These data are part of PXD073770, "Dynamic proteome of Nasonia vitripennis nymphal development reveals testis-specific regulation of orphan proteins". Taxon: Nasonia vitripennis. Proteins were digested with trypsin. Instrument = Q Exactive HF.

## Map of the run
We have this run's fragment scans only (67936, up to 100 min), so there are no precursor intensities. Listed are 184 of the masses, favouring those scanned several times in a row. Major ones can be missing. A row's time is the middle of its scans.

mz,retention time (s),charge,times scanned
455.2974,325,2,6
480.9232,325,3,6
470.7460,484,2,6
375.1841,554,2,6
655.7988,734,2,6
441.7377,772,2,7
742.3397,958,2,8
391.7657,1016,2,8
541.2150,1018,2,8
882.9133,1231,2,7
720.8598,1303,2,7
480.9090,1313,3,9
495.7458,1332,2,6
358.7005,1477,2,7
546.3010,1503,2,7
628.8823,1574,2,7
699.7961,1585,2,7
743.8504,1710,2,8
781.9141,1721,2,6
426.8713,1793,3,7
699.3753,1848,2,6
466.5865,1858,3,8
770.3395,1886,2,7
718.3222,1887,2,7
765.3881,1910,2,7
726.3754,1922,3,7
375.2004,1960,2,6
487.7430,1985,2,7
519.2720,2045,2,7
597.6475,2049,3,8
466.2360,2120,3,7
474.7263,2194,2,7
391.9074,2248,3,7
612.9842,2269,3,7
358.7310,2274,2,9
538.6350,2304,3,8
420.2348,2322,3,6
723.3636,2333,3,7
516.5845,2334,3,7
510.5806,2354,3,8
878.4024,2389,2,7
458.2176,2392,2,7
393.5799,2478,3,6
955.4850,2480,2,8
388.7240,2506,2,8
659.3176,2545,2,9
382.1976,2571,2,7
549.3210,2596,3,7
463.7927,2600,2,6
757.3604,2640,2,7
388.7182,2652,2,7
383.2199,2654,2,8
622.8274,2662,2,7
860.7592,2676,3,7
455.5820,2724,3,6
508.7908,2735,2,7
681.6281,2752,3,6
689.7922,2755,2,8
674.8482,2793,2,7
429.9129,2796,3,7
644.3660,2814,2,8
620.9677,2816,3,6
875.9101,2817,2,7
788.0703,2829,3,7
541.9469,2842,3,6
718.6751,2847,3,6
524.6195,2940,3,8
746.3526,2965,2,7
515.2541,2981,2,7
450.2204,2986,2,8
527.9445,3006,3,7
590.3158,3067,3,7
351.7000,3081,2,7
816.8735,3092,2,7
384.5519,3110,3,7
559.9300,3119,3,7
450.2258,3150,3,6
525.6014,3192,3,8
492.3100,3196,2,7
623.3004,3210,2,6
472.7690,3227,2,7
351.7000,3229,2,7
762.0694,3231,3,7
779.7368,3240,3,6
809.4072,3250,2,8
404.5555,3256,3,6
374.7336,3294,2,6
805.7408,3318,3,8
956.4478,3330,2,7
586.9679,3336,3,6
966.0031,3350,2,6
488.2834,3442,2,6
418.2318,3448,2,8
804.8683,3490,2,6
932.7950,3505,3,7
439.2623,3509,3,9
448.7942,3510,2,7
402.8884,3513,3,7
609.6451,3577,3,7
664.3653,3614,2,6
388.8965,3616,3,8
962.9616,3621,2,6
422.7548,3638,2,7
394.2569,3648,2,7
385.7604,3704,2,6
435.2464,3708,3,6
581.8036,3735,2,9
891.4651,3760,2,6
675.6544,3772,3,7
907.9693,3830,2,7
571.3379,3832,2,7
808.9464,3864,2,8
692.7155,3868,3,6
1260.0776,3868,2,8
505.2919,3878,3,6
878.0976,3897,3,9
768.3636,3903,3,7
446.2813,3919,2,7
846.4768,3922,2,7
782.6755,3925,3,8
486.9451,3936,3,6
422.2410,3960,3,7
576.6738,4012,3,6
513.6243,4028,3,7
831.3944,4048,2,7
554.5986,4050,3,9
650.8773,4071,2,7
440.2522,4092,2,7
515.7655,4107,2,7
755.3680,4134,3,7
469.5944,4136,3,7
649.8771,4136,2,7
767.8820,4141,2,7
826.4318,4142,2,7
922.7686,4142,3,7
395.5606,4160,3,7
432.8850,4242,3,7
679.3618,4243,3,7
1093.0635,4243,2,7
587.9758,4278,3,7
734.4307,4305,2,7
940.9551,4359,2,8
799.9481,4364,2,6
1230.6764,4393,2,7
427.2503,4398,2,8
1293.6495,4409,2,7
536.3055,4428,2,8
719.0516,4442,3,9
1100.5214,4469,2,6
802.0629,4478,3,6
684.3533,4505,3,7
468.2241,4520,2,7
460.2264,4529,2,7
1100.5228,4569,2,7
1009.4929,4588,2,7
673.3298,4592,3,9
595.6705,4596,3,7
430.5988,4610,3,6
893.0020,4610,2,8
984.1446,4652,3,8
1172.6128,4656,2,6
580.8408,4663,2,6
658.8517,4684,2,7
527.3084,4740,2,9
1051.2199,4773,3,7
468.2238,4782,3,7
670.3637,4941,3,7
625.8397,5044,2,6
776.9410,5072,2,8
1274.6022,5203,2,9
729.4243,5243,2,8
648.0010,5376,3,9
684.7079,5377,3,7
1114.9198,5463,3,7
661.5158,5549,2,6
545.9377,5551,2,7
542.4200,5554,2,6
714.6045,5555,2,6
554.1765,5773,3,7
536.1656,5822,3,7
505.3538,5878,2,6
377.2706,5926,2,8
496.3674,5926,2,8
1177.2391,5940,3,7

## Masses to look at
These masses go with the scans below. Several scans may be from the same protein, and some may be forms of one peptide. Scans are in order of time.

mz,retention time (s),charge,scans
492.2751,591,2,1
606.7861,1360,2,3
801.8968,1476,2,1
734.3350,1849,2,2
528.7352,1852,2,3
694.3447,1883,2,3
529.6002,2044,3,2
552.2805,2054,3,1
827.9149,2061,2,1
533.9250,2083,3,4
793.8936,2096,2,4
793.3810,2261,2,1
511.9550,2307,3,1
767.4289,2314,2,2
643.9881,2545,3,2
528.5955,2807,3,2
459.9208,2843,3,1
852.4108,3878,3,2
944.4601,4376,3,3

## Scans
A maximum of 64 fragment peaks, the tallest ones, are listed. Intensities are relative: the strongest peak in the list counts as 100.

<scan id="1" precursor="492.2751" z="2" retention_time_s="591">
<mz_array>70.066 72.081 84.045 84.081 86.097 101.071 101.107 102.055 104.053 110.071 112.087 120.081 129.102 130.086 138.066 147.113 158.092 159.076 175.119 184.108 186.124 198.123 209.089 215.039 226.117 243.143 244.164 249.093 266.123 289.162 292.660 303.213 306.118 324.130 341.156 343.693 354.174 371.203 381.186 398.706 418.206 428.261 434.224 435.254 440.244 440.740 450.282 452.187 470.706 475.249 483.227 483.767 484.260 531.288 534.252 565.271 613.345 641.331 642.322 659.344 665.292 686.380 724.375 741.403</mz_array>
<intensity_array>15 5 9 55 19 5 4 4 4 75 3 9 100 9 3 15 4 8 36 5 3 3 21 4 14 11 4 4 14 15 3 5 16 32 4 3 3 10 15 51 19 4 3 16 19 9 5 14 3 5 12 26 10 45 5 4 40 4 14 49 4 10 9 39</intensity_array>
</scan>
Leading candidate: NKQYFKR, 99%
From: Large ribosomal subunit protein uL18 (A0A7M7GB40)
Identified fragments:
  84.05 Q-NH3 immonium
  84.08 K-NH3 immonium
  101.07 Q immonium
  101.11 K immonium
  112.09 R-NH3 immonium
  120.08 F immonium
  158.09 y1-NH3
  175.12 y1
  226.12 b2-NH3
  243.14 b2
  303.21 y2
  354.17 b3-NH3
  371.20 b3
  435.25 y6²⁺
  450.28 y3
  613.35 y4
  724.38 y5-NH3
  741.40 y5
Probably mixed in: DAHQIEGGR, 2+, precursor 491.74. Ions: y3 289.16, b3 324.13, y4 418.21, b4 452.19, y5 531.29, b5 565.27, y6 659.34

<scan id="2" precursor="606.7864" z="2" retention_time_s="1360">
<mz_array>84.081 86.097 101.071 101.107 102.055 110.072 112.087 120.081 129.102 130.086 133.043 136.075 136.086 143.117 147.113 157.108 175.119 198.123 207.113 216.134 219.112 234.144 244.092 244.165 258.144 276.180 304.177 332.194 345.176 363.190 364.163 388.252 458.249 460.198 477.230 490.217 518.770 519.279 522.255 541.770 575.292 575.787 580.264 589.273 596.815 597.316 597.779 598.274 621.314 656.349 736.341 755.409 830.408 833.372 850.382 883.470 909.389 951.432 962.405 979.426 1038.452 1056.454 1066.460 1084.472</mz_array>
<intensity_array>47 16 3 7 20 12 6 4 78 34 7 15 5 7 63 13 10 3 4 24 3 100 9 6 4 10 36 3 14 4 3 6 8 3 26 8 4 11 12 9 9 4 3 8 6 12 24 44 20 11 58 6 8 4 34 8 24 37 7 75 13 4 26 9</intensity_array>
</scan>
Leading candidate: RFPGYDNESK, 99%
From: Large ribosomal subunit protein uL18 (A0A7M7GB40)
Identified fragments:
  84.08 K-NH3 immonium
  101.11 K immonium
  102.06 E immonium
  112.09 R-NH3 immonium
  120.08 F immonium
  129.10 y1-H2O
  130.09 y1-NH3
  136.08 Y immonium
  147.11 y1
  216.13 y2-H2O
  234.14 y2
  244.09 int NE
  276.18 a2
  304.18 b2
  345.18 y3-H2O
  363.19 y3
  458.25 b4
  477.23 y4
  490.22 b8²⁺
  597.78 prec-H2O²⁺
  598.27 prec-NH3²⁺
  621.31 b5
  736.34 b6
  850.38 b7
  909.39 y8
  951.43 a8
  962.41 b8-NH3
  979.43 b8
  1038.45 y9-H2O
  1056.45 y9
  1066.46 b9

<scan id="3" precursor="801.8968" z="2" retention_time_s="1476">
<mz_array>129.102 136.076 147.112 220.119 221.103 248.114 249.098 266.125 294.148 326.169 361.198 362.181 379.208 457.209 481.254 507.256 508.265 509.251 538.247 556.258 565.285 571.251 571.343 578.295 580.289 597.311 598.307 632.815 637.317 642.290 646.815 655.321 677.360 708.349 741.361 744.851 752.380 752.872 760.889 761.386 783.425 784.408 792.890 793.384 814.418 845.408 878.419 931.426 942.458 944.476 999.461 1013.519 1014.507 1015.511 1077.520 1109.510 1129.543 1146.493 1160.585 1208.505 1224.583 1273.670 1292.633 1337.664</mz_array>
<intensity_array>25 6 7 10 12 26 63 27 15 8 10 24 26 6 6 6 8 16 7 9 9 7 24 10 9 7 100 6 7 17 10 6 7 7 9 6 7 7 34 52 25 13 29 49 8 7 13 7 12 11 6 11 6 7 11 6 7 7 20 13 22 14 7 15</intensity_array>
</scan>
Leading candidate: QHIFAQHVANYM[Oxidation]K, 99%
From: Large ribosomal subunit protein uL18 (A0A7M7GB40)
Identified fragments:
  129.10 y1-H2O
  136.08 Y immonium
  147.11 y1
  248.11 b2-H2O
  249.10 b2-NH3
  266.13 b2
  294.15 y2
  361.20 b3-H2O
  362.18 b3-NH3
  379.21 b3
  457.21 y3
  481.25 b8²⁺
  507.26 y4-CH4SO
  508.27 b4-H2O
  509.25 b4-NH3
  565.29 b10-NH3²⁺
  571.25 y4
  578.30 y5-CH4SO
  580.29 b5-NH3
  597.31 b5
  642.29 y5
  646.82 b11-NH3²⁺
  655.32 b11²⁺
  677.36 y6-CH4SO
  708.35 b6-NH3
  741.36 y6
  792.89 prec-H2O²⁺
  793.38 prec-NH3²⁺
  814.42 y7-CH4SO
  845.41 b7-NH3
  878.42 y7
  944.48 b8-NH3
  1013.52 y9-CH4SO
  1015.51 b9-NH3
  1077.52 y9
  1129.54 b10-NH3
  1160.59 y10-CH4SO
  1224.58 y10
  1273.67 y11-CH4SO
  1292.63 b11-NH3
  1337.66 y11

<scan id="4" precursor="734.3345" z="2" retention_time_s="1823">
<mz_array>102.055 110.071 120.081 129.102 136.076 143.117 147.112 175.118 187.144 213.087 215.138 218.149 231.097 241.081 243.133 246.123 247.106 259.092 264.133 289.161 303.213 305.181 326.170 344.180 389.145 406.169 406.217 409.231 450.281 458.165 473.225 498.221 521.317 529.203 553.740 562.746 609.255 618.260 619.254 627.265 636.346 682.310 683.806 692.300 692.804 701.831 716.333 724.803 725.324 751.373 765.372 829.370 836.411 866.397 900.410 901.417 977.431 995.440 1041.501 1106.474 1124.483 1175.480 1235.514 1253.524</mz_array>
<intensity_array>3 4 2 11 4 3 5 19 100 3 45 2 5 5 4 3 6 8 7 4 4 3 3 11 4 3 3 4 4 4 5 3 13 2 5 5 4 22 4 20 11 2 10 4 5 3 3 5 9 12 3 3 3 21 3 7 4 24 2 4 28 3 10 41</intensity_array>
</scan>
Leading candidate: TLEEEDDDAFKR, 99%
From: Large ribosomal subunit protein uL18 (A0A7M7GB40)
Identified fragments:
  102.06 E immonium
  120.08 F immonium
  175.12 y1
  187.14 a2
  215.14 b2
  231.10 int EE-CO
  241.08 int EE-H2O
  243.13 int LE
  259.09 int EE
  303.21 y2
  326.17 b3-H2O
  344.18 b3
  450.28 y3
  473.23 b4
  498.22 y8²⁺
  521.32 y4
  553.74 y9-H2O²⁺
  562.75 y9²⁺
  618.26 y10-H2O²⁺
  627.27 y10²⁺
  636.35 y5
  683.81 y11²⁺
  725.32 prec-H2O²⁺
  751.37 y6
  866.40 y7
  977.43 y8-H2O
  995.44 y8
  1106.47 y9-H2O
  1124.48 y9
  1235.51 y10-H2O
  1253.52 y10
Probably mixed in: QYNC[Carbamidomethyl]AFM[Oxidation]ETSAK, 2+, precursor 733.31. Ions: y1 147.11, y2 218.15, y3 305.18, b3 406.17, y6 682.31, y7 829.37, y8 900.41

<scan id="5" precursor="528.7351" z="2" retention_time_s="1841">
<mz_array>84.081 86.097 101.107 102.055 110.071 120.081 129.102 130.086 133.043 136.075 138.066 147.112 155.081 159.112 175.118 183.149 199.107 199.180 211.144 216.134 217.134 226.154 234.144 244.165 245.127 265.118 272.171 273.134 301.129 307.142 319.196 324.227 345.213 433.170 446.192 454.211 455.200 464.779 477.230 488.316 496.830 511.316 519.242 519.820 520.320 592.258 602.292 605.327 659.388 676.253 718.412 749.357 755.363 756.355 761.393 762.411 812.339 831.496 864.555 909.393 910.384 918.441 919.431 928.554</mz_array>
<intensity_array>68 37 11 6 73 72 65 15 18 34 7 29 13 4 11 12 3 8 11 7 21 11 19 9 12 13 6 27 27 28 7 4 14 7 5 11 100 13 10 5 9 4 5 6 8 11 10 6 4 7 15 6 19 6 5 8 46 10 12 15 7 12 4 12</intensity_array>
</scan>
Against scan 2, the neutral mass is about 156.10 Da lighter. Recurring here: scan 2's y1, y2, y4 and y8.
Leading candidate: FPGYDNESK, 99%
From: Large ribosomal subunit protein uL18 (A0A7M7GB40)
Identified fragments:
  84.08 K-NH3 immonium
  101.11 K immonium
  102.06 E immonium
  120.08 F immonium
  129.10 y1-H2O
  130.09 y1-NH3
  136.08 Y immonium
  147.11 y1
  216.13 y2-H2O
  217.13 a2
  234.14 y2
  245.13 b2
  433.17 int PGYD
  446.19 y8-H2O²⁺
  455.20 y8²⁺
  477.23 y4
  592.26 y5
  676.25 int PGYDNE
  812.34 y7
  909.39 y8
Probably mixed in: KPLILM[Oxidation]TPK, 2+, precursor 528.83. Ions: b2 226.15, y2 244.17, y3 345.21, y5 605.33, y6 718.41, y7 831.50, y8 928.55

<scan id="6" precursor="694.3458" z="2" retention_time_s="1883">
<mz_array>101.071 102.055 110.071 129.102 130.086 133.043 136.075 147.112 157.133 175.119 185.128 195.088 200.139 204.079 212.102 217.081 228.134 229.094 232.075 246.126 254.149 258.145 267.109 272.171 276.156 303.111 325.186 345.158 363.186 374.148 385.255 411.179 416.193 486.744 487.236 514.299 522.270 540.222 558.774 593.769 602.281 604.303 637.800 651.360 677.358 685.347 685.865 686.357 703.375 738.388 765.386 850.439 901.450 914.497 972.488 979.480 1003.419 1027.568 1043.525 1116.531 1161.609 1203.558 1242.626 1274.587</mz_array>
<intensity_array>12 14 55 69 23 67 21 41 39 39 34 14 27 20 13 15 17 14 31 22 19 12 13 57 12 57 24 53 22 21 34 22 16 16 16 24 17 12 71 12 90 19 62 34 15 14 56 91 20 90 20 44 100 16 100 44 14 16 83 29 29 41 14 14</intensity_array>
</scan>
Leading candidate: IAC[Carbamidomethyl]AAYSHELPR, 99%
From: Large ribosomal subunit protein uL18 (A0A7M7GB40)
Identified fragments:
  102.06 E immonium
  110.07 H immonium
  133.04 C(cam) immonium
  136.08 Y immonium
  157.13 a2
  175.12 y1
  185.13 b2
  204.08 int AC[Carbamidomethyl]-CO
  232.08 int AC[Carbamidomethyl]
  267.11 int HE
  272.17 y2
  303.11 int AC[Carbamidomethyl]A
  345.16 b3
  374.15 int AC[Carbamidomethyl]AA
  385.26 y3
  416.19 b4
  486.74 y8²⁺
  487.24 b5
  514.30 y4
  522.27 y9²⁺
  593.77 y10-NH3²⁺
  602.28 y10²⁺
  637.80 y11²⁺
  651.36 y5
  738.39 y6
  901.45 y7
  972.49 y8
  1003.42 b9
  1043.53 y9
  1203.56 y10
  1274.59 y11

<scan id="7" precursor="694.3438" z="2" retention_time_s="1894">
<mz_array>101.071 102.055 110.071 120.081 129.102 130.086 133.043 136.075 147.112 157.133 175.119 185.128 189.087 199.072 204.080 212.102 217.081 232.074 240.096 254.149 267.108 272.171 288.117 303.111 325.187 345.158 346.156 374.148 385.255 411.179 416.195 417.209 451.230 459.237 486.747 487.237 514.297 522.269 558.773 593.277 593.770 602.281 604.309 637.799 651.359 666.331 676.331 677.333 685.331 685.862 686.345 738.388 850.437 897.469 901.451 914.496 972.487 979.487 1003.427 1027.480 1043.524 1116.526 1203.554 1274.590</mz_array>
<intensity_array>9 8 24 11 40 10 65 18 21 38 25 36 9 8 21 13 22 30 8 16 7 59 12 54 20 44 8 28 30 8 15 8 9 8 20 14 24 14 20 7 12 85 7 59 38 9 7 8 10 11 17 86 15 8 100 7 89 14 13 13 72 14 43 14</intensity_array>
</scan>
The same precursor as scan 6 and at about the same time. Recurring here: scan 6's y8, y8²⁺, y9, y9²⁺, y10, y10²⁺, y11 and y11²⁺.
Leading candidate: IAC[Carbamidomethyl]AAYSHELPR, 99%
From: Large ribosomal subunit protein uL18 (A0A7M7GB40)
Identified fragments:
  102.06 E immonium
  110.07 H immonium
  133.04 C(cam) immonium
  136.08 Y immonium
  157.13 a2
  175.12 y1
  185.13 b2
  204.08 int AC[Carbamidomethyl]-CO
  232.07 int AC[Carbamidomethyl]
  267.11 int HE
  272.17 y2
  303.11 int AC[Carbamidomethyl]A
  345.16 b3
  374.15 int AC[Carbamidomethyl]AA
  385.26 y3
  416.20 b4
  451.23 y7²⁺
  459.24 a5
  486.75 y8²⁺
  487.24 b5
  514.30 y4
  522.27 y9²⁺
  593.28 y10-H2O²⁺
  593.77 y10-NH3²⁺
  602.28 y10²⁺
  637.80 y11²⁺
  651.36 y5
  685.33 prec-H2O²⁺
  738.39 y6
  901.45 y7
  972.49 y8
  1003.43 b9
  1043.52 y9
  1203.55 y10
  1274.59 y11

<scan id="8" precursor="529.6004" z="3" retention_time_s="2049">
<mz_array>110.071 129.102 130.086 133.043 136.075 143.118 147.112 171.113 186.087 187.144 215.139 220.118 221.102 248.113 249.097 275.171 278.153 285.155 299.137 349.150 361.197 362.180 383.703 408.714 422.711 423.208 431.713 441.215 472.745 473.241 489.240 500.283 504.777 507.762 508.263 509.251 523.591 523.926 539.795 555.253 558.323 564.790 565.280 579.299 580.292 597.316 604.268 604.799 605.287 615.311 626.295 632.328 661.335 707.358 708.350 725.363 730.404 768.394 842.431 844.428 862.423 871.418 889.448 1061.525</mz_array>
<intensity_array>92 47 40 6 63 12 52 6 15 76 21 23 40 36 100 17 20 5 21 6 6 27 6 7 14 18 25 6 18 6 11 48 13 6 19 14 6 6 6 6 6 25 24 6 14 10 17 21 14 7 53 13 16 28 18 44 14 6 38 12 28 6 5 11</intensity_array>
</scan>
Compared with scan 3, this peptide measures about 16.00 Da lighter. The peaks in common include scan 3's b5 and y1. Moved by the same mass: scan 3's y2 to 278.15, y3 to 441.22, y4 to 555.25, y5 to 626.30, y9 to 1061.53.
Leading candidate: QHIFAQHVANYMK, 99%
From: Large ribosomal subunit protein uL18 (A0A7M7GB40)
Identified fragments:
  110.07 H immonium
  129.10 y1-H2O
  130.09 y1-NH3
  136.08 Y immonium
  143.12 int VA-CO
  147.11 y1
  171.11 int VA
  186.09 int AN
  248.11 b2-H2O
  249.10 b2-NH3
  278.15 y2
  285.16 int VAN
  349.15 int ANY
  361.20 b3-H2O
  362.18 b3-NH3
  422.71 b7-H2O²⁺
  423.21 b7-NH3²⁺
  431.71 b7²⁺
  441.22 y3
  472.75 b8-NH3²⁺
  507.76 b9-H2O²⁺
  508.26 b4-H2O
  509.25 b4-NH3
  523.59 prec-H2O³⁺
  523.93 prec-NH3³⁺
  555.25 y4
  564.79 b10-H2O²⁺
  565.28 b10-NH3²⁺
  579.30 b5-H2O
  580.29 b5-NH3
  597.32 b5
  604.80 y10²⁺
  626.30 y5
  661.34 y11²⁺
  707.36 b6-H2O
  708.35 b6-NH3
  725.36 b6
  844.43 b7-H2O
  862.42 b7
  1061.53 y9

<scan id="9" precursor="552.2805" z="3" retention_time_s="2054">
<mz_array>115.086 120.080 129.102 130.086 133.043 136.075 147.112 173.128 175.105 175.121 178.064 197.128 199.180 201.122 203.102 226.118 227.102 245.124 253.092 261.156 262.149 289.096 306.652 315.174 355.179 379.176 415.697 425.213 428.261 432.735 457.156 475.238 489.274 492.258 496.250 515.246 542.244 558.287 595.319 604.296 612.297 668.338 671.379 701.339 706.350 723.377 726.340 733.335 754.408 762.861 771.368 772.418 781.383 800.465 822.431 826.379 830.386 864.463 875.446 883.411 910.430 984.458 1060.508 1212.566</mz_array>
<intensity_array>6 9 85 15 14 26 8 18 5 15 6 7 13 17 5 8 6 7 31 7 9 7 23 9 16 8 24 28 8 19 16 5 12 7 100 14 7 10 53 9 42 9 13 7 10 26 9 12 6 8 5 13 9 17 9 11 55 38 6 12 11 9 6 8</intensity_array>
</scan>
Leading candidate: LSNKDITC[Carbamidomethyl]QVAYSR, 99%
From: Large ribosomal subunit protein uL18 (A0A7M7GB40)
Identified fragments:
  133.04 C(cam) immonium
  136.08 Y immonium
  173.13 a2
  175.12 y1
  201.12 b2
  245.12 y2-NH3
  262.15 y2
  425.21 y3
  496.25 y4
  558.29 b5
  595.32 y5
  706.35 y6-NH3
  723.38 y6
  754.41 b7-H2O
  762.86 y13-NH3²⁺
  771.37 y13²⁺
  772.42 b7
  883.41 y7
  984.46 y8
  1060.51 b9
  1212.57 y10

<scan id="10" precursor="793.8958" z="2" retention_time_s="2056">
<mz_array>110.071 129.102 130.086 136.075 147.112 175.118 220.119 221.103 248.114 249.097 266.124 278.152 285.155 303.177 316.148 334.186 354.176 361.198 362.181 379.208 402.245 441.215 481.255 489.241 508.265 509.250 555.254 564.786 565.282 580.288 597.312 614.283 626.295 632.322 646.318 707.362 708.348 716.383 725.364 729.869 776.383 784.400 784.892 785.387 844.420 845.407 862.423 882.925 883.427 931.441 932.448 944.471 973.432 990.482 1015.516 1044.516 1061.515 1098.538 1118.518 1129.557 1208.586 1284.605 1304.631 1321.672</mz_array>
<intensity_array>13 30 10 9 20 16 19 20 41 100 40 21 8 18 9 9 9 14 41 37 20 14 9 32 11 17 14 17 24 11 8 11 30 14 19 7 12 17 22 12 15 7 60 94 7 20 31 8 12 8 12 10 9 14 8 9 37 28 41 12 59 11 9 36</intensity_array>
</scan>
The same neutral mass as scan 8, at another charge and at about the same time. The peaks in common include that scan's b6, b7, y1, y2, y3, y4, y5 and y9.
Leading candidate: QHIFAQHVANYMK, 99%
From: Large ribosomal subunit protein uL18 (A0A7M7GB40)
Identified fragments:
  110.07 H immonium
  129.10 y1-H2O
  130.09 y1-NH3
  136.08 Y immonium
  147.11 y1
  248.11 b2-H2O
  249.10 b2-NH3
  266.12 b2
  278.15 y2
  285.16 int VAN
  361.20 b3-H2O
  362.18 b3-NH3
  379.21 b3
  441.22 y3
  481.26 b8²⁺
  508.27 b4-H2O
  509.25 b4-NH3
  555.25 y4
  564.79 b10-H2O²⁺
  565.28 b10-NH3²⁺
  580.29 b5-NH3
  597.31 b5
  626.30 y5
  646.32 b11-H2O²⁺
  707.36 b6-H2O
  708.35 b6-NH3
  725.36 b6
  729.87 y12²⁺
  784.89 prec-H2O²⁺
  785.39 prec-NH3²⁺
  844.42 b7-H2O
  845.41 b7-NH3
  862.42 b7
  944.47 b8-NH3
  990.48 y8
  1015.52 b9-NH3
  1061.52 y9
  1129.56 b10-NH3
  1208.59 y10
  1304.63 y11-NH3
  1321.67 y11

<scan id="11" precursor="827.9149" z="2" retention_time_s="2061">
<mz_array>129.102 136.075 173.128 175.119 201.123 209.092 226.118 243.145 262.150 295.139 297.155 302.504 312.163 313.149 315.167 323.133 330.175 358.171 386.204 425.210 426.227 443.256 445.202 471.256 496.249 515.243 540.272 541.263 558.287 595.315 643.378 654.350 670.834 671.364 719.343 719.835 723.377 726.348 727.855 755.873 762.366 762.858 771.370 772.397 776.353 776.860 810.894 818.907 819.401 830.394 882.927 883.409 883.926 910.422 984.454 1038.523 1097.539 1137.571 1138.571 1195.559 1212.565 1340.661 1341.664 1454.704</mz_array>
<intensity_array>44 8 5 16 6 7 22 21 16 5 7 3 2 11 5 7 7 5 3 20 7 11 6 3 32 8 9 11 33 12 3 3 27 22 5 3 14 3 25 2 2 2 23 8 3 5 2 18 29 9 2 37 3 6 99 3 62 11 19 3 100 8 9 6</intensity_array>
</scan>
The same neutral mass as scan 9, at another charge and at about the same time. Shared peaks include that scan's y3, y4, y5, y6, y7, y8, y10 and y13²⁺.
Leading candidate: LSNKDITC[Carbamidomethyl]QVAYSR, 99%
From: Large ribosomal subunit protein uL18 (A0A7M7GB40)
Identified fragments:
  136.08 Y immonium
  173.13 a2
  175.12 y1
  201.12 b2
  243.15 int NK
  262.15 y2
  297.16 b3-H2O
  312.16 int SNK-H2O
  315.17 b3
  330.18 int SNK
  358.17 int NKD
  425.21 y3
  443.26 b4
  445.20 int SNKD
  471.26 int NKDI
  496.25 y4
  540.27 b5-H2O
  541.26 b5-NH3
  558.29 b5
  595.32 y5
  643.38 a6
  654.35 b6-NH3
  670.83 y11²⁺
  671.36 b6
  719.34 y12-NH3²⁺
  723.38 y6
  727.86 y12²⁺
  762.37 y13-H2O²⁺
  762.86 y13-NH3²⁺
  771.37 y13²⁺
  818.91 prec-H2O²⁺
  819.40 prec-NH3²⁺
  883.41 y7
  984.45 y8
  1097.54 y9
  1212.57 y10
  1340.66 y11
  1341.66 y11 13C
  1454.70 y12

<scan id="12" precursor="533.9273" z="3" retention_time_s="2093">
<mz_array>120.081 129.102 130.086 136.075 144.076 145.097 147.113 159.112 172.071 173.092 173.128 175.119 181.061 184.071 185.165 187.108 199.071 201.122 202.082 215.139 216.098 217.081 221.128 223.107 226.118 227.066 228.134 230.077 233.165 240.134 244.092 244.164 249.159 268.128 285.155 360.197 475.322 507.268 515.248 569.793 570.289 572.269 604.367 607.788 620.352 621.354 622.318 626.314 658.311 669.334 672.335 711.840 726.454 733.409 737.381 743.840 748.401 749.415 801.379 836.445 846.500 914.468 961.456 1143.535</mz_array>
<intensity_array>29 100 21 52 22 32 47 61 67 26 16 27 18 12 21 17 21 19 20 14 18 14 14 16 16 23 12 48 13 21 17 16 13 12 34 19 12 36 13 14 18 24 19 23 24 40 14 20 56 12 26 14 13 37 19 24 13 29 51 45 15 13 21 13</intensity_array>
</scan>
Leading candidate: NGITADNIESM[Oxidation]YKK, 99%
From: Large ribosomal subunit protein uL18 (A0A7M7GB40)
Identified fragments:
  129.10 y1-H2O
  130.09 y1-NH3
  136.08 Y immonium
  144.08 a2
  147.11 y1
  172.07 b2
  268.13 b3-NH3
  285.16 b3
  572.27 b6
  607.79 y10²⁺
  626.31 y11-CH4SO²⁺
  658.31 y11²⁺
  672.34 y5
  737.38 y6-CH4SO
  801.38 y6
  914.47 y7
  1143.54 y9

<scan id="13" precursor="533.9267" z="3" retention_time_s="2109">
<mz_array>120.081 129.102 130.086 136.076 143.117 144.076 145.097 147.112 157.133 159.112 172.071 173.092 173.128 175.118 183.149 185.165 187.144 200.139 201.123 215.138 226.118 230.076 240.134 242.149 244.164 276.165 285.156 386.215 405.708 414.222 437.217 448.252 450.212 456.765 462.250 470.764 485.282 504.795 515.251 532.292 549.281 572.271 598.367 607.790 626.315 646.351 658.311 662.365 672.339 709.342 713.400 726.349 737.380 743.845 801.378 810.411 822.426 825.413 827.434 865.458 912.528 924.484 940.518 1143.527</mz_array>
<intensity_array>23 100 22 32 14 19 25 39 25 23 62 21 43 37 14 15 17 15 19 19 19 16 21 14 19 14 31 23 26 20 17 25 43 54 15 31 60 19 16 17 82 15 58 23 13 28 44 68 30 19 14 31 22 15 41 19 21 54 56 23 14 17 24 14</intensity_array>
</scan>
The same precursor as scan 12 and at about the same time. Recurring here: that scan's b3, b6, y1, y5, y6, y9, y10²⁺ and y11²⁺.
Leading candidate: NGITADNIESM[Oxidation]YKK, 99%
From: Large ribosomal subunit protein uL18 (A0A7M7GB40)
Identified fragments:
  129.10 y1-H2O
  130.09 y1-NH3
  136.08 Y immonium
  144.08 a2
  147.11 y1
  172.07 b2
  285.16 b3
  572.27 b6
  607.79 y10²⁺
  626.32 y11-CH4SO²⁺
  658.31 y11²⁺
  672.34 y5
  737.38 y6-CH4SO
  801.38 y6
  1143.53 y9
Probably mixed in: KREELGNILVQM[Oxidation]R, 3+, precursor 534.63. Ions: y1 175.12, y3 450.21, y4 549.28, y5 662.37, b7 827.43, b8 940.52

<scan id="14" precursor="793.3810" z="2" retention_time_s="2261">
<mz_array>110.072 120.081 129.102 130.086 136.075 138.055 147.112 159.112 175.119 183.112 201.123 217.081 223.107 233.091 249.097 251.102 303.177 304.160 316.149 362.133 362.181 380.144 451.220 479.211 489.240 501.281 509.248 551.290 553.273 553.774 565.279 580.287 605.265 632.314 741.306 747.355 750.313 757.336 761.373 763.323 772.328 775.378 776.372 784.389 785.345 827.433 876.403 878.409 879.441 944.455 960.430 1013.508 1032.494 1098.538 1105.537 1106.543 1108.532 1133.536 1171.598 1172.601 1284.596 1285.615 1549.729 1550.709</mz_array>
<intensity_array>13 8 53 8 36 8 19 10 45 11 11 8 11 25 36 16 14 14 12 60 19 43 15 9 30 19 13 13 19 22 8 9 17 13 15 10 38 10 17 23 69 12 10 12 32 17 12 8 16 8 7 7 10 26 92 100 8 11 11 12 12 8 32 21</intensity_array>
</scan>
Compared with scan 3, the neutral mass is about 17.03 Da lighter. The peaks in common include that scan's y1 and y7. Shifted by that mass: that scan's b2 to 249.10, b3 to 362.18, b5 to 580.29.
Leading candidate: [Gln->pyro-Glu]-QHIFAQHVANYM[Oxidation]K, 90%
From: Large ribosomal subunit protein uL18 (A0A7M7GB40)
Identified fragments:
  110.07 H immonium
  120.08 F immonium
  129.10 y1-H2O
  130.09 y1-NH3
  136.08 Y immonium
  147.11 y1
  249.10 b2
  362.18 b3
  509.25 b4
  565.28 b10²⁺
  580.29 b5
  878.41 y7
  1013.51 y9-CH4SO

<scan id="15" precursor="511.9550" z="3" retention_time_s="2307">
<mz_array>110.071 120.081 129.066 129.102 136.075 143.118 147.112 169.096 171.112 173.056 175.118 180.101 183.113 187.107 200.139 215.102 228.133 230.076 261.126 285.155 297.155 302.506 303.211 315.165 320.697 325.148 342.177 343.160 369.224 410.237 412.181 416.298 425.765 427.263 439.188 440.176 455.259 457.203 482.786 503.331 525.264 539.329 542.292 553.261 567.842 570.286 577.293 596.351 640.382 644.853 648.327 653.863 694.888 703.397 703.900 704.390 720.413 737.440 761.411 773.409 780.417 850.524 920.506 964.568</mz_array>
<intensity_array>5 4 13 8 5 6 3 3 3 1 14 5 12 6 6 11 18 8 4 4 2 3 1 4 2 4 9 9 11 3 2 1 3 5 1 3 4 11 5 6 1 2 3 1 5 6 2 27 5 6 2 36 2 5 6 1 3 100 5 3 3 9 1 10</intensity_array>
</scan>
Leading candidate: GAVDGGLNIPHSLKR, 99%
From: Large ribosomal subunit protein uL18 (A0A7M7GB40)
Identified fragments:
  110.07 H immonium
  129.07 b2
  143.12 int AV-CO
  171.11 int AV
  173.06 int DG
  175.12 y1
  187.11 int VD-CO
  200.14 a3
  215.10 int VD
  228.13 b3
  230.08 int DGG
  285.16 int GLN
  303.21 y2
  315.17 a4
  320.70 y5²⁺
  325.15 b4-H2O
  342.18 int GGLN
  343.16 b4
  369.22 y6²⁺
  416.30 y3
  425.77 y7²⁺
  439.19 b6-H2O
  457.20 b6
  482.79 y8²⁺
  503.33 y4
  539.33 y9²⁺
  542.29 a7
  567.84 y10²⁺
  570.29 b7
  596.35 y11²⁺
  640.38 y5
  644.85 y12-H2O²⁺
  653.86 y12²⁺
  694.89 y13-NH3²⁺
  703.40 y13²⁺
  703.90 y13²⁺ 13C
  720.41 y6-NH3
  737.44 y6
  850.52 y7
  964.57 y8

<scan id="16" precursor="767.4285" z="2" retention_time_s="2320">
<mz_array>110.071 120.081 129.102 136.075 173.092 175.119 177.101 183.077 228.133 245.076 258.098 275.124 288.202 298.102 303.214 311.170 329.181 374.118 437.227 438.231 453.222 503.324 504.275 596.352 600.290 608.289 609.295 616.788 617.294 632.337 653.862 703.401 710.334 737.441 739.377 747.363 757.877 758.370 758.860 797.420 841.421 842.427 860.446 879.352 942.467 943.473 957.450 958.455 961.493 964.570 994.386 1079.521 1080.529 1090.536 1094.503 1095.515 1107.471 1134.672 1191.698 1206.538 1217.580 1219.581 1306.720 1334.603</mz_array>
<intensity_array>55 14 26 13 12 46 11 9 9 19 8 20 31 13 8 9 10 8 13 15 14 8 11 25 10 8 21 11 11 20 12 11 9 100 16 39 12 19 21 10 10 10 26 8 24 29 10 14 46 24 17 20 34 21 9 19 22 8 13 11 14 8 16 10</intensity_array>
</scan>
Same neutral mass as scan 15, at another charge and at about the same time. The peaks in common include that scan's y1, y2, y4, y6, y8, y11²⁺, y12²⁺ and y13²⁺.
Leading candidate: GAVDGGLNIPHSLKR, 99%
From: Large ribosomal subunit protein uL18 (A0A7M7GB40)
Identified fragments:
  110.07 H immonium
  175.12 y1
  228.13 b3
  303.21 y2
  503.32 y4
  596.35 y11²⁺
  653.86 y12²⁺
  703.40 y13²⁺
  737.44 y6
  797.42 b9
  964.57 y8
  1134.67 y10
  1191.70 y11
  1306.72 y12
Probably mixed in: EADEETLDQSEIR, 2+, precursor 767.85. Ions: y2 288.20, y4 504.28, y5 632.34, y6 747.36, y7 860.45, y8 961.49, y9 1090.54, y10 1219.58, y11 1334.60

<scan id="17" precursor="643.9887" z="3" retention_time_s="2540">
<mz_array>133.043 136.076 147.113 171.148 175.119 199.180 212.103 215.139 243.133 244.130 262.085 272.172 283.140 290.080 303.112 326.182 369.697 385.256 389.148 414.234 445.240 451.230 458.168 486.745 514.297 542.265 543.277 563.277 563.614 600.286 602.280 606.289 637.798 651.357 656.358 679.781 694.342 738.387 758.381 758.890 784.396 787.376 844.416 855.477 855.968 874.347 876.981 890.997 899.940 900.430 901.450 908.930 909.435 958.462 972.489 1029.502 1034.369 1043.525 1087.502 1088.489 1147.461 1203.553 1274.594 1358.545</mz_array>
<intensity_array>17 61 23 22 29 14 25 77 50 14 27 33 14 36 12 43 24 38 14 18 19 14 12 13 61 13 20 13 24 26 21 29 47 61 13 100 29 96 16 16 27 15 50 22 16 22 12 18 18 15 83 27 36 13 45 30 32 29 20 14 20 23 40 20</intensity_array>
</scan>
Relative to scan 6, this peptide measures about 542.27 Da heavier. Recurring here: that scan's y7, y8, y8²⁺, y9, y10, y10²⁺, y11 and y11²⁺. Moved by the same mass: that scan's b4 to 958.46 (b9 here), b5 to 1029.50 (b10 here).
Leading candidate: IEGDKIAC[Carbamidomethyl]AAYSHELPR, 99%
From: Large ribosomal subunit protein uL18 (A0A7M7GB40)
Identified fragments:
  133.04 C(cam) immonium
  136.08 Y immonium
  175.12 y1
  215.14 a2
  243.13 b2
  244.13 int DK
  272.17 y2
  303.11 int AC[Carbamidomethyl]A
  326.18 y5²⁺
  369.70 y6²⁺
  385.26 y3
  414.23 int GDKI
  451.23 y7²⁺
  486.75 y8²⁺
  514.30 y4
  543.28 b5
  563.28 y15³⁺
  563.61 y15³⁺ 13C
  602.28 y10²⁺
  606.29 y16³⁺
  637.80 y11²⁺
  651.36 y5
  656.36 b6
  694.34 y12²⁺
  738.39 y6
  758.38 y13²⁺
  844.42 y15²⁺
  901.45 y7
  908.93 y16²⁺
  909.44 y16²⁺ 13C
  958.46 b9
  972.49 y8
  1029.50 b10
  1043.53 y9
  1203.55 y10
  1274.59 y11

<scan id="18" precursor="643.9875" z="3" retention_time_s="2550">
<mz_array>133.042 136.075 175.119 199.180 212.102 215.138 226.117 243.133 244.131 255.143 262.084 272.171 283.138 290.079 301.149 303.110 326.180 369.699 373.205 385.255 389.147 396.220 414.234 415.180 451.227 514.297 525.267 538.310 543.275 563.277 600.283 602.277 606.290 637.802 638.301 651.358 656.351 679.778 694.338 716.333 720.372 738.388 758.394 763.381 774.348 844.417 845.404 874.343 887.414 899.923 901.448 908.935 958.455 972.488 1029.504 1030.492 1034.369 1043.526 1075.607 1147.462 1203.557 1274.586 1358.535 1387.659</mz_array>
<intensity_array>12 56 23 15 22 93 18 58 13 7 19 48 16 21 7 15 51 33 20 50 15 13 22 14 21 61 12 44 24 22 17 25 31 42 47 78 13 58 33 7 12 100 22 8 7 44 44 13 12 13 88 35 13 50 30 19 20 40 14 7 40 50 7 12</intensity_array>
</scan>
Same precursor as scan 17 and at about the same time. Recurring here: that scan's y11, y11²⁺, y12²⁺, y13²⁺, y15²⁺, y15³⁺, y16²⁺ and y16³⁺.
Leading candidate: IEGDKIAC[Carbamidomethyl]AAYSHELPR, 99%
From: Large ribosomal subunit protein uL18 (A0A7M7GB40)
Identified fragments:
  133.04 C(cam) immonium
  136.08 Y immonium
  175.12 y1
  215.14 a2
  243.13 b2
  255.14 y2-NH3
  272.17 y2
  301.15 int GDK
  303.11 int AC[Carbamidomethyl]A
  326.18 y5²⁺
  369.70 y6²⁺
  385.26 y3
  414.23 int GDKI
  415.18 b4
  451.23 y7²⁺
  514.30 y4
  525.27 b5-H2O
  543.28 b5
  563.28 y15³⁺
  602.28 y10²⁺
  606.29 y16³⁺
  637.80 y11²⁺
  638.30 prec-NH3³⁺
  651.36 y5
  656.35 b6
  694.34 y12²⁺
  720.37 y6-H2O
  738.39 y6
  758.39 y13²⁺
  844.42 y15²⁺
  887.41 b8
  899.92 y16-H2O²⁺
  901.45 y7
  908.94 y16²⁺
  958.46 b9
  972.49 y8
  1029.50 b10
  1043.53 y9
  1203.56 y10
  1274.59 y11
  1387.66 y12

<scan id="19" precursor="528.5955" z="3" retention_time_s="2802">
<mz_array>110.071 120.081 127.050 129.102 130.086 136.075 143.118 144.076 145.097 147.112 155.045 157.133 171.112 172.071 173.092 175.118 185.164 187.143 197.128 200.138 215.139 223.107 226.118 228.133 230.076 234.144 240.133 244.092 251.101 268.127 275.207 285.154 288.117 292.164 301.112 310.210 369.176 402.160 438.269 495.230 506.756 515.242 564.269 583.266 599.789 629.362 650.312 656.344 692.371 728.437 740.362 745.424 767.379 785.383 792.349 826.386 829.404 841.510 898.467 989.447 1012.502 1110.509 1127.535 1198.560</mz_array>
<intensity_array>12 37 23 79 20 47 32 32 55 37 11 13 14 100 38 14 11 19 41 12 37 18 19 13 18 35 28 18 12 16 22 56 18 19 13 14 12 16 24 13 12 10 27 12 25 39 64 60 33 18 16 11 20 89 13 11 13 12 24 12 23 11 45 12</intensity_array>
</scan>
Against scan 13, the neutral mass is about 15.99 Da lighter. The peaks in common include scan 13's b2, b3 and y1. Shifted by that mass, divided by the ion's charge: scan 13's y5 to 656.34, y6 to 785.38, y9 to 1127.54, y10²⁺ to 599.79, y11²⁺ to 650.31.
Leading candidate: NGITADNIESMYKK, 99%
From: Large ribosomal subunit protein uL18 (A0A7M7GB40)
Identified fragments:
  129.10 y1-H2O
  130.09 y1-NH3
  136.08 Y immonium
  143.12 int GI-CO
  144.08 a2
  145.10 int TA-CO
  147.11 y1
  155.05 b2-NH3
  171.11 int GI
  172.07 b2
  173.09 int TA
  187.14 int IT-CO
  197.13 int IT-H2O
  200.14 int NI-CO
  215.14 int IT
  228.13 int NI
  230.08 int DN
  268.13 b3-NH3
  275.21 y2
  285.15 b3
  288.12 int TAD
  292.16 int YK
  301.11 int ADN
  369.18 b4-NH3
  402.16 int TADN
  438.27 y3
  506.76 y8²⁺
  564.27 y9²⁺
  599.79 y10²⁺
  650.31 y11²⁺
  656.34 y5
  767.38 y6-H2O
  785.38 y6
  898.47 y7
  1012.50 y8
  1110.51 y9-NH3
  1127.54 y9

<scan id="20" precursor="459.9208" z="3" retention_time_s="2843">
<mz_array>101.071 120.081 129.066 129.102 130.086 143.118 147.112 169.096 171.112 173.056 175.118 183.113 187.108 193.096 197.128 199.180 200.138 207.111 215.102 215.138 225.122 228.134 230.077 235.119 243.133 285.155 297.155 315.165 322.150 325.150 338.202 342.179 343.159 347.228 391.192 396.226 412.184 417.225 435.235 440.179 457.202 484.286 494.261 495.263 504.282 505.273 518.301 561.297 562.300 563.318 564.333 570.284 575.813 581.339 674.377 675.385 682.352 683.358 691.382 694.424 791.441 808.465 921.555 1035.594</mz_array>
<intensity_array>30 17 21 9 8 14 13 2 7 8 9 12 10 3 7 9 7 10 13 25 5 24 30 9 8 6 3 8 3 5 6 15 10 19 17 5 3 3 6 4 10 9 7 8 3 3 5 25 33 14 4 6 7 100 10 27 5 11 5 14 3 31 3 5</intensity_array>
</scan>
Relative to scan 16, this peptide measures about 156.10 Da lighter. The peaks in common include scan 16's b3. Moved by the same mass: scan 16's y2 to 147.11 (y1 here), y4 to 347.23 (y3 here), y6 to 581.34 (y5 here), y8 to 808.47 (y7 here), y11 to 1035.59 (y10 here).
Leading candidate: GAVDGGLNIPHSLK, 99%
From: Large ribosomal subunit protein uL18 (A0A7M7GB40)
Identified fragments:
  101.07 a2
  129.07 b2
  129.10 y1-H2O
  130.09 y1-NH3
  143.12 int AV-CO
  147.11 y1
  171.11 int AV
  173.06 int DG
  187.11 int VD-CO
  200.14 a3
  215.10 int VD
  228.13 b3
  230.08 int DGG
  235.12 int PH
  285.16 int GLN
  315.17 a4
  322.15 int PHS
  325.15 b4-H2O
  342.18 int GGLN
  343.16 b4
  347.23 y3
  396.23 y7-NH3²⁺
  435.24 int IPHS
  457.20 b6
  484.29 y4
  518.30 y10²⁺
  570.28 b7
  575.81 y11²⁺
  581.34 y5
  694.42 y6
  791.44 y7-NH3
  808.47 y7
  921.56 y8
  1035.59 y10

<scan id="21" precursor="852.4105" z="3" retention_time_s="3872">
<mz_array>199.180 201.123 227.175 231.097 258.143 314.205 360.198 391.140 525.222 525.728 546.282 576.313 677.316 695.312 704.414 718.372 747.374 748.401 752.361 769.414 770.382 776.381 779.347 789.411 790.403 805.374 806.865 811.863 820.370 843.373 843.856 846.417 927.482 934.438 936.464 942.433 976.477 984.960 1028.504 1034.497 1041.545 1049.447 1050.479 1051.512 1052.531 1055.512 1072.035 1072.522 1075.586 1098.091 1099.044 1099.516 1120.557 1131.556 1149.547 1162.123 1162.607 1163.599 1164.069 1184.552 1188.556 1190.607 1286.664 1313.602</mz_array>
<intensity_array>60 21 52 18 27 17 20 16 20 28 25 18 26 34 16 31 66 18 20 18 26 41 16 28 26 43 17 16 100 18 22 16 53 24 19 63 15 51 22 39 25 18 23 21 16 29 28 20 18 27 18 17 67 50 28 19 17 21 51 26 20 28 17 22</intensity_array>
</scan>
Leading candidate: TGVTEVTGDEYNVEELDKGPGAFK, 90%
From: Large ribosomal subunit protein uL18 (A0A7M7GB40)
Identified fragments:
  258.14 b3
  576.31 y6
  704.41 y7
  846.42 prec-H2O³⁺
  934.44 y17²⁺
  984.96 y18²⁺
  1034.50 y19²⁺
  1149.55 y21²⁺
  1190.61 y11

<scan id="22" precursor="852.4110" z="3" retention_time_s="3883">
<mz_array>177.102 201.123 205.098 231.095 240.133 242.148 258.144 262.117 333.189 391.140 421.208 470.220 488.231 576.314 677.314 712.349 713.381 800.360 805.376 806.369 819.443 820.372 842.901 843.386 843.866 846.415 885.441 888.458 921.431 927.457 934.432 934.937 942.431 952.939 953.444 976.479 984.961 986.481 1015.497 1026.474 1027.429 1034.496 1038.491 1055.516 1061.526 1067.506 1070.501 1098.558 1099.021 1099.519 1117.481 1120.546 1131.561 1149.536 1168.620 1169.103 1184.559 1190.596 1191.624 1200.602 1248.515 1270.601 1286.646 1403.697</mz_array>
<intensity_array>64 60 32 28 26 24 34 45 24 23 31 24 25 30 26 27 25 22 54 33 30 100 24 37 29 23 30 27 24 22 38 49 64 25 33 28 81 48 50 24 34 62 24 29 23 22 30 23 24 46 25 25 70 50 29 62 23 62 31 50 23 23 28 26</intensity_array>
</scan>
The same precursor as scan 21 and at about the same time. Recurring here: scan 21's b3, y6, y11, y17²⁺, y18²⁺, y19²⁺ and y21²⁺.
Leading candidate: TGVTEVTGDEYNVEELDKGPGAFK, 90%
From: Large ribosomal subunit protein uL18 (A0A7M7GB40)
Identified fragments:
  240.13 b3-H2O
  258.14 b3
  470.22 b5-H2O
  488.23 b5
  576.31 y6
  819.44 y8
  846.42 prec-H2O³⁺
  934.43 y17²⁺
  934.94 y17²⁺ 13C
  984.96 y18²⁺
  1034.50 y19²⁺
  1067.51 b20²⁺
  1099.02 y20²⁺
  1099.52 y20²⁺ 13C
  1149.54 y21²⁺
  1190.60 y11
  1248.52 b12-H2O
  1403.70 y13

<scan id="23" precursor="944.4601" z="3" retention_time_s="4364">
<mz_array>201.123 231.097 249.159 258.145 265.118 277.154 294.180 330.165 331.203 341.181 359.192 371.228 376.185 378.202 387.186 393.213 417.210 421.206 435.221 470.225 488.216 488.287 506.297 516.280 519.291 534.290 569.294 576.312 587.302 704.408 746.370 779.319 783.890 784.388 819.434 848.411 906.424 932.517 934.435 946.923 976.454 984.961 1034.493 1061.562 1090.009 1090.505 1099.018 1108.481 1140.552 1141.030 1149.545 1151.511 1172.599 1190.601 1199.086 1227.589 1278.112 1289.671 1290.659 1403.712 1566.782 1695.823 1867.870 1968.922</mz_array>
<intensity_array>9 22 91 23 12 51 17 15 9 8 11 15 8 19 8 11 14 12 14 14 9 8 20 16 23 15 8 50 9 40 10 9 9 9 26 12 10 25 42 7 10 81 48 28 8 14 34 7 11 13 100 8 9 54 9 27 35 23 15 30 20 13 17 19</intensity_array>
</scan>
Against scan 22, this peptide measures about 276.15 Da heavier. Recurring here: scan 22's y8, y11, y13, y17²⁺, y18²⁺, y19²⁺, y20²⁺ and y21²⁺. Shifted by that mass: scan 22's b3 to 534.29 (b5 here).
Leading candidate: LYTGVTEVTGDEYNVEELDKGPGAFK, 99%
From: Large ribosomal subunit protein uL18 (A0A7M7GB40)
Identified fragments:
  201.12 int VT
  231.10 int TE
  249.16 a2
  258.15 int TGV
  265.12 int YT
  277.15 b2
  294.18 y2
  330.17 int VTE
  359.19 int TGVT
  378.20 b3
  387.19 int GVTE
  417.21 b4-H2O
  421.21 int YTGV
  435.22 b4
  506.30 a5
  516.28 b5-H2O
  519.29 y5
  534.29 b5
  576.31 y6
  704.41 y7
  746.37 b7-H2O
  783.89 y14²⁺
  784.39 y14²⁺ 13C
  819.43 y8
  848.41 y15²⁺
  932.52 y9
  934.44 y17²⁺
  976.45 y18-NH3²⁺
  984.96 y18²⁺
  1034.49 y19²⁺
  1061.56 y10
  1090.01 y20-H2O²⁺
  1090.51 y20-NH3²⁺
  1099.02 y20²⁺
  1141.03 y21-NH3²⁺
  1149.55 y21²⁺
  1172.60 y11-H2O
  1190.60 y11
  1199.09 y22²⁺
  1227.59 y23²⁺
  1278.11 y24²⁺
  1289.67 y12
  1403.71 y13
  1566.78 y14
  1695.82 y15
  1867.87 y17
  1968.92 y18

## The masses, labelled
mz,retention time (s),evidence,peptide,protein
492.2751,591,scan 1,NKQYFKR,Large ribosomal subunit protein uL18 (A0A7M7GB40)
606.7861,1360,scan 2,RFPGYDNESK,Large ribosomal subunit protein uL18 (A0A7M7GB40)
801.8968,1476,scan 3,QHIFAQHVANYM[Oxidation]K,Large ribosomal subunit protein uL18 (A0A7M7GB40)
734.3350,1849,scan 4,TLEEEDDDAFKR,Large ribosomal subunit protein uL18 (A0A7M7GB40)
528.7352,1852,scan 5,FPGYDNESK,Large ribosomal subunit protein uL18 (A0A7M7GB40)
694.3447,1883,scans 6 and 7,IAC[Carbamidomethyl]AAYSHELPR,Large ribosomal subunit protein uL18 (A0A7M7GB40)
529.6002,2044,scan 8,QHIFAQHVANYMK,Large ribosomal subunit protein uL18 (A0A7M7GB40)
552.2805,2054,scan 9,LSNKDITC[Carbamidomethyl]QVAYSR,Large ribosomal subunit protein uL18 (A0A7M7GB40)
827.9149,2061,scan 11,LSNKDITC[Carbamidomethyl]QVAYSR,Large ribosomal subunit protein uL18 (A0A7M7GB40)
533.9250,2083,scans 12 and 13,NGITADNIESM[Oxidation]YKK,Large ribosomal subunit protein uL18 (A0A7M7GB40)
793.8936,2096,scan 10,QHIFAQHVANYMK,Large ribosomal subunit protein uL18 (A0A7M7GB40)
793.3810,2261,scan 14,[Gln->pyro-Glu]-QHIFAQHVANYM[Oxidation]K,Large ribosomal subunit protein uL18 (A0A7M7GB40)
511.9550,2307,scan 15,GAVDGGLNIPHSLKR,Large ribosomal subunit protein uL18 (A0A7M7GB40)
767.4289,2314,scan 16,GAVDGGLNIPHSLKR,Large ribosomal subunit protein uL18 (A0A7M7GB40)
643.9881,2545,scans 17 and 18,IEGDKIAC[Carbamidomethyl]AAYSHELPR,Large ribosomal subunit protein uL18 (A0A7M7GB40)
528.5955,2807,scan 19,NGITADNIESMYKK,Large ribosomal subunit protein uL18 (A0A7M7GB40)
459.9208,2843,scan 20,GAVDGGLNIPHSLK,Large ribosomal subunit protein uL18 (A0A7M7GB40)
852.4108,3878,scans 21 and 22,TGVTEVTGDEYNVEELDKGPGAFK,Large ribosomal subunit protein uL18 (A0A7M7GB40)
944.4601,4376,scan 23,LYTGVTEVTGDEYNVEELDKGPGAFK,Large ribosomal subunit protein uL18 (A0A7M7GB40)

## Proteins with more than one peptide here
- Scans 1, 2, 3, 4, 5, 6, 7, 8, 9, 10, 11, 12, 13, 14, 15, 16, 17, 18, 19, 20, 21, 22 and 23: 13 peptides of Large ribosomal subunit protein uL18 (A0A7M7GB40). These scans cover residues 9-15, 55-85, 118-143, 165-188, 197-221 and 229-242 of its 297 residues.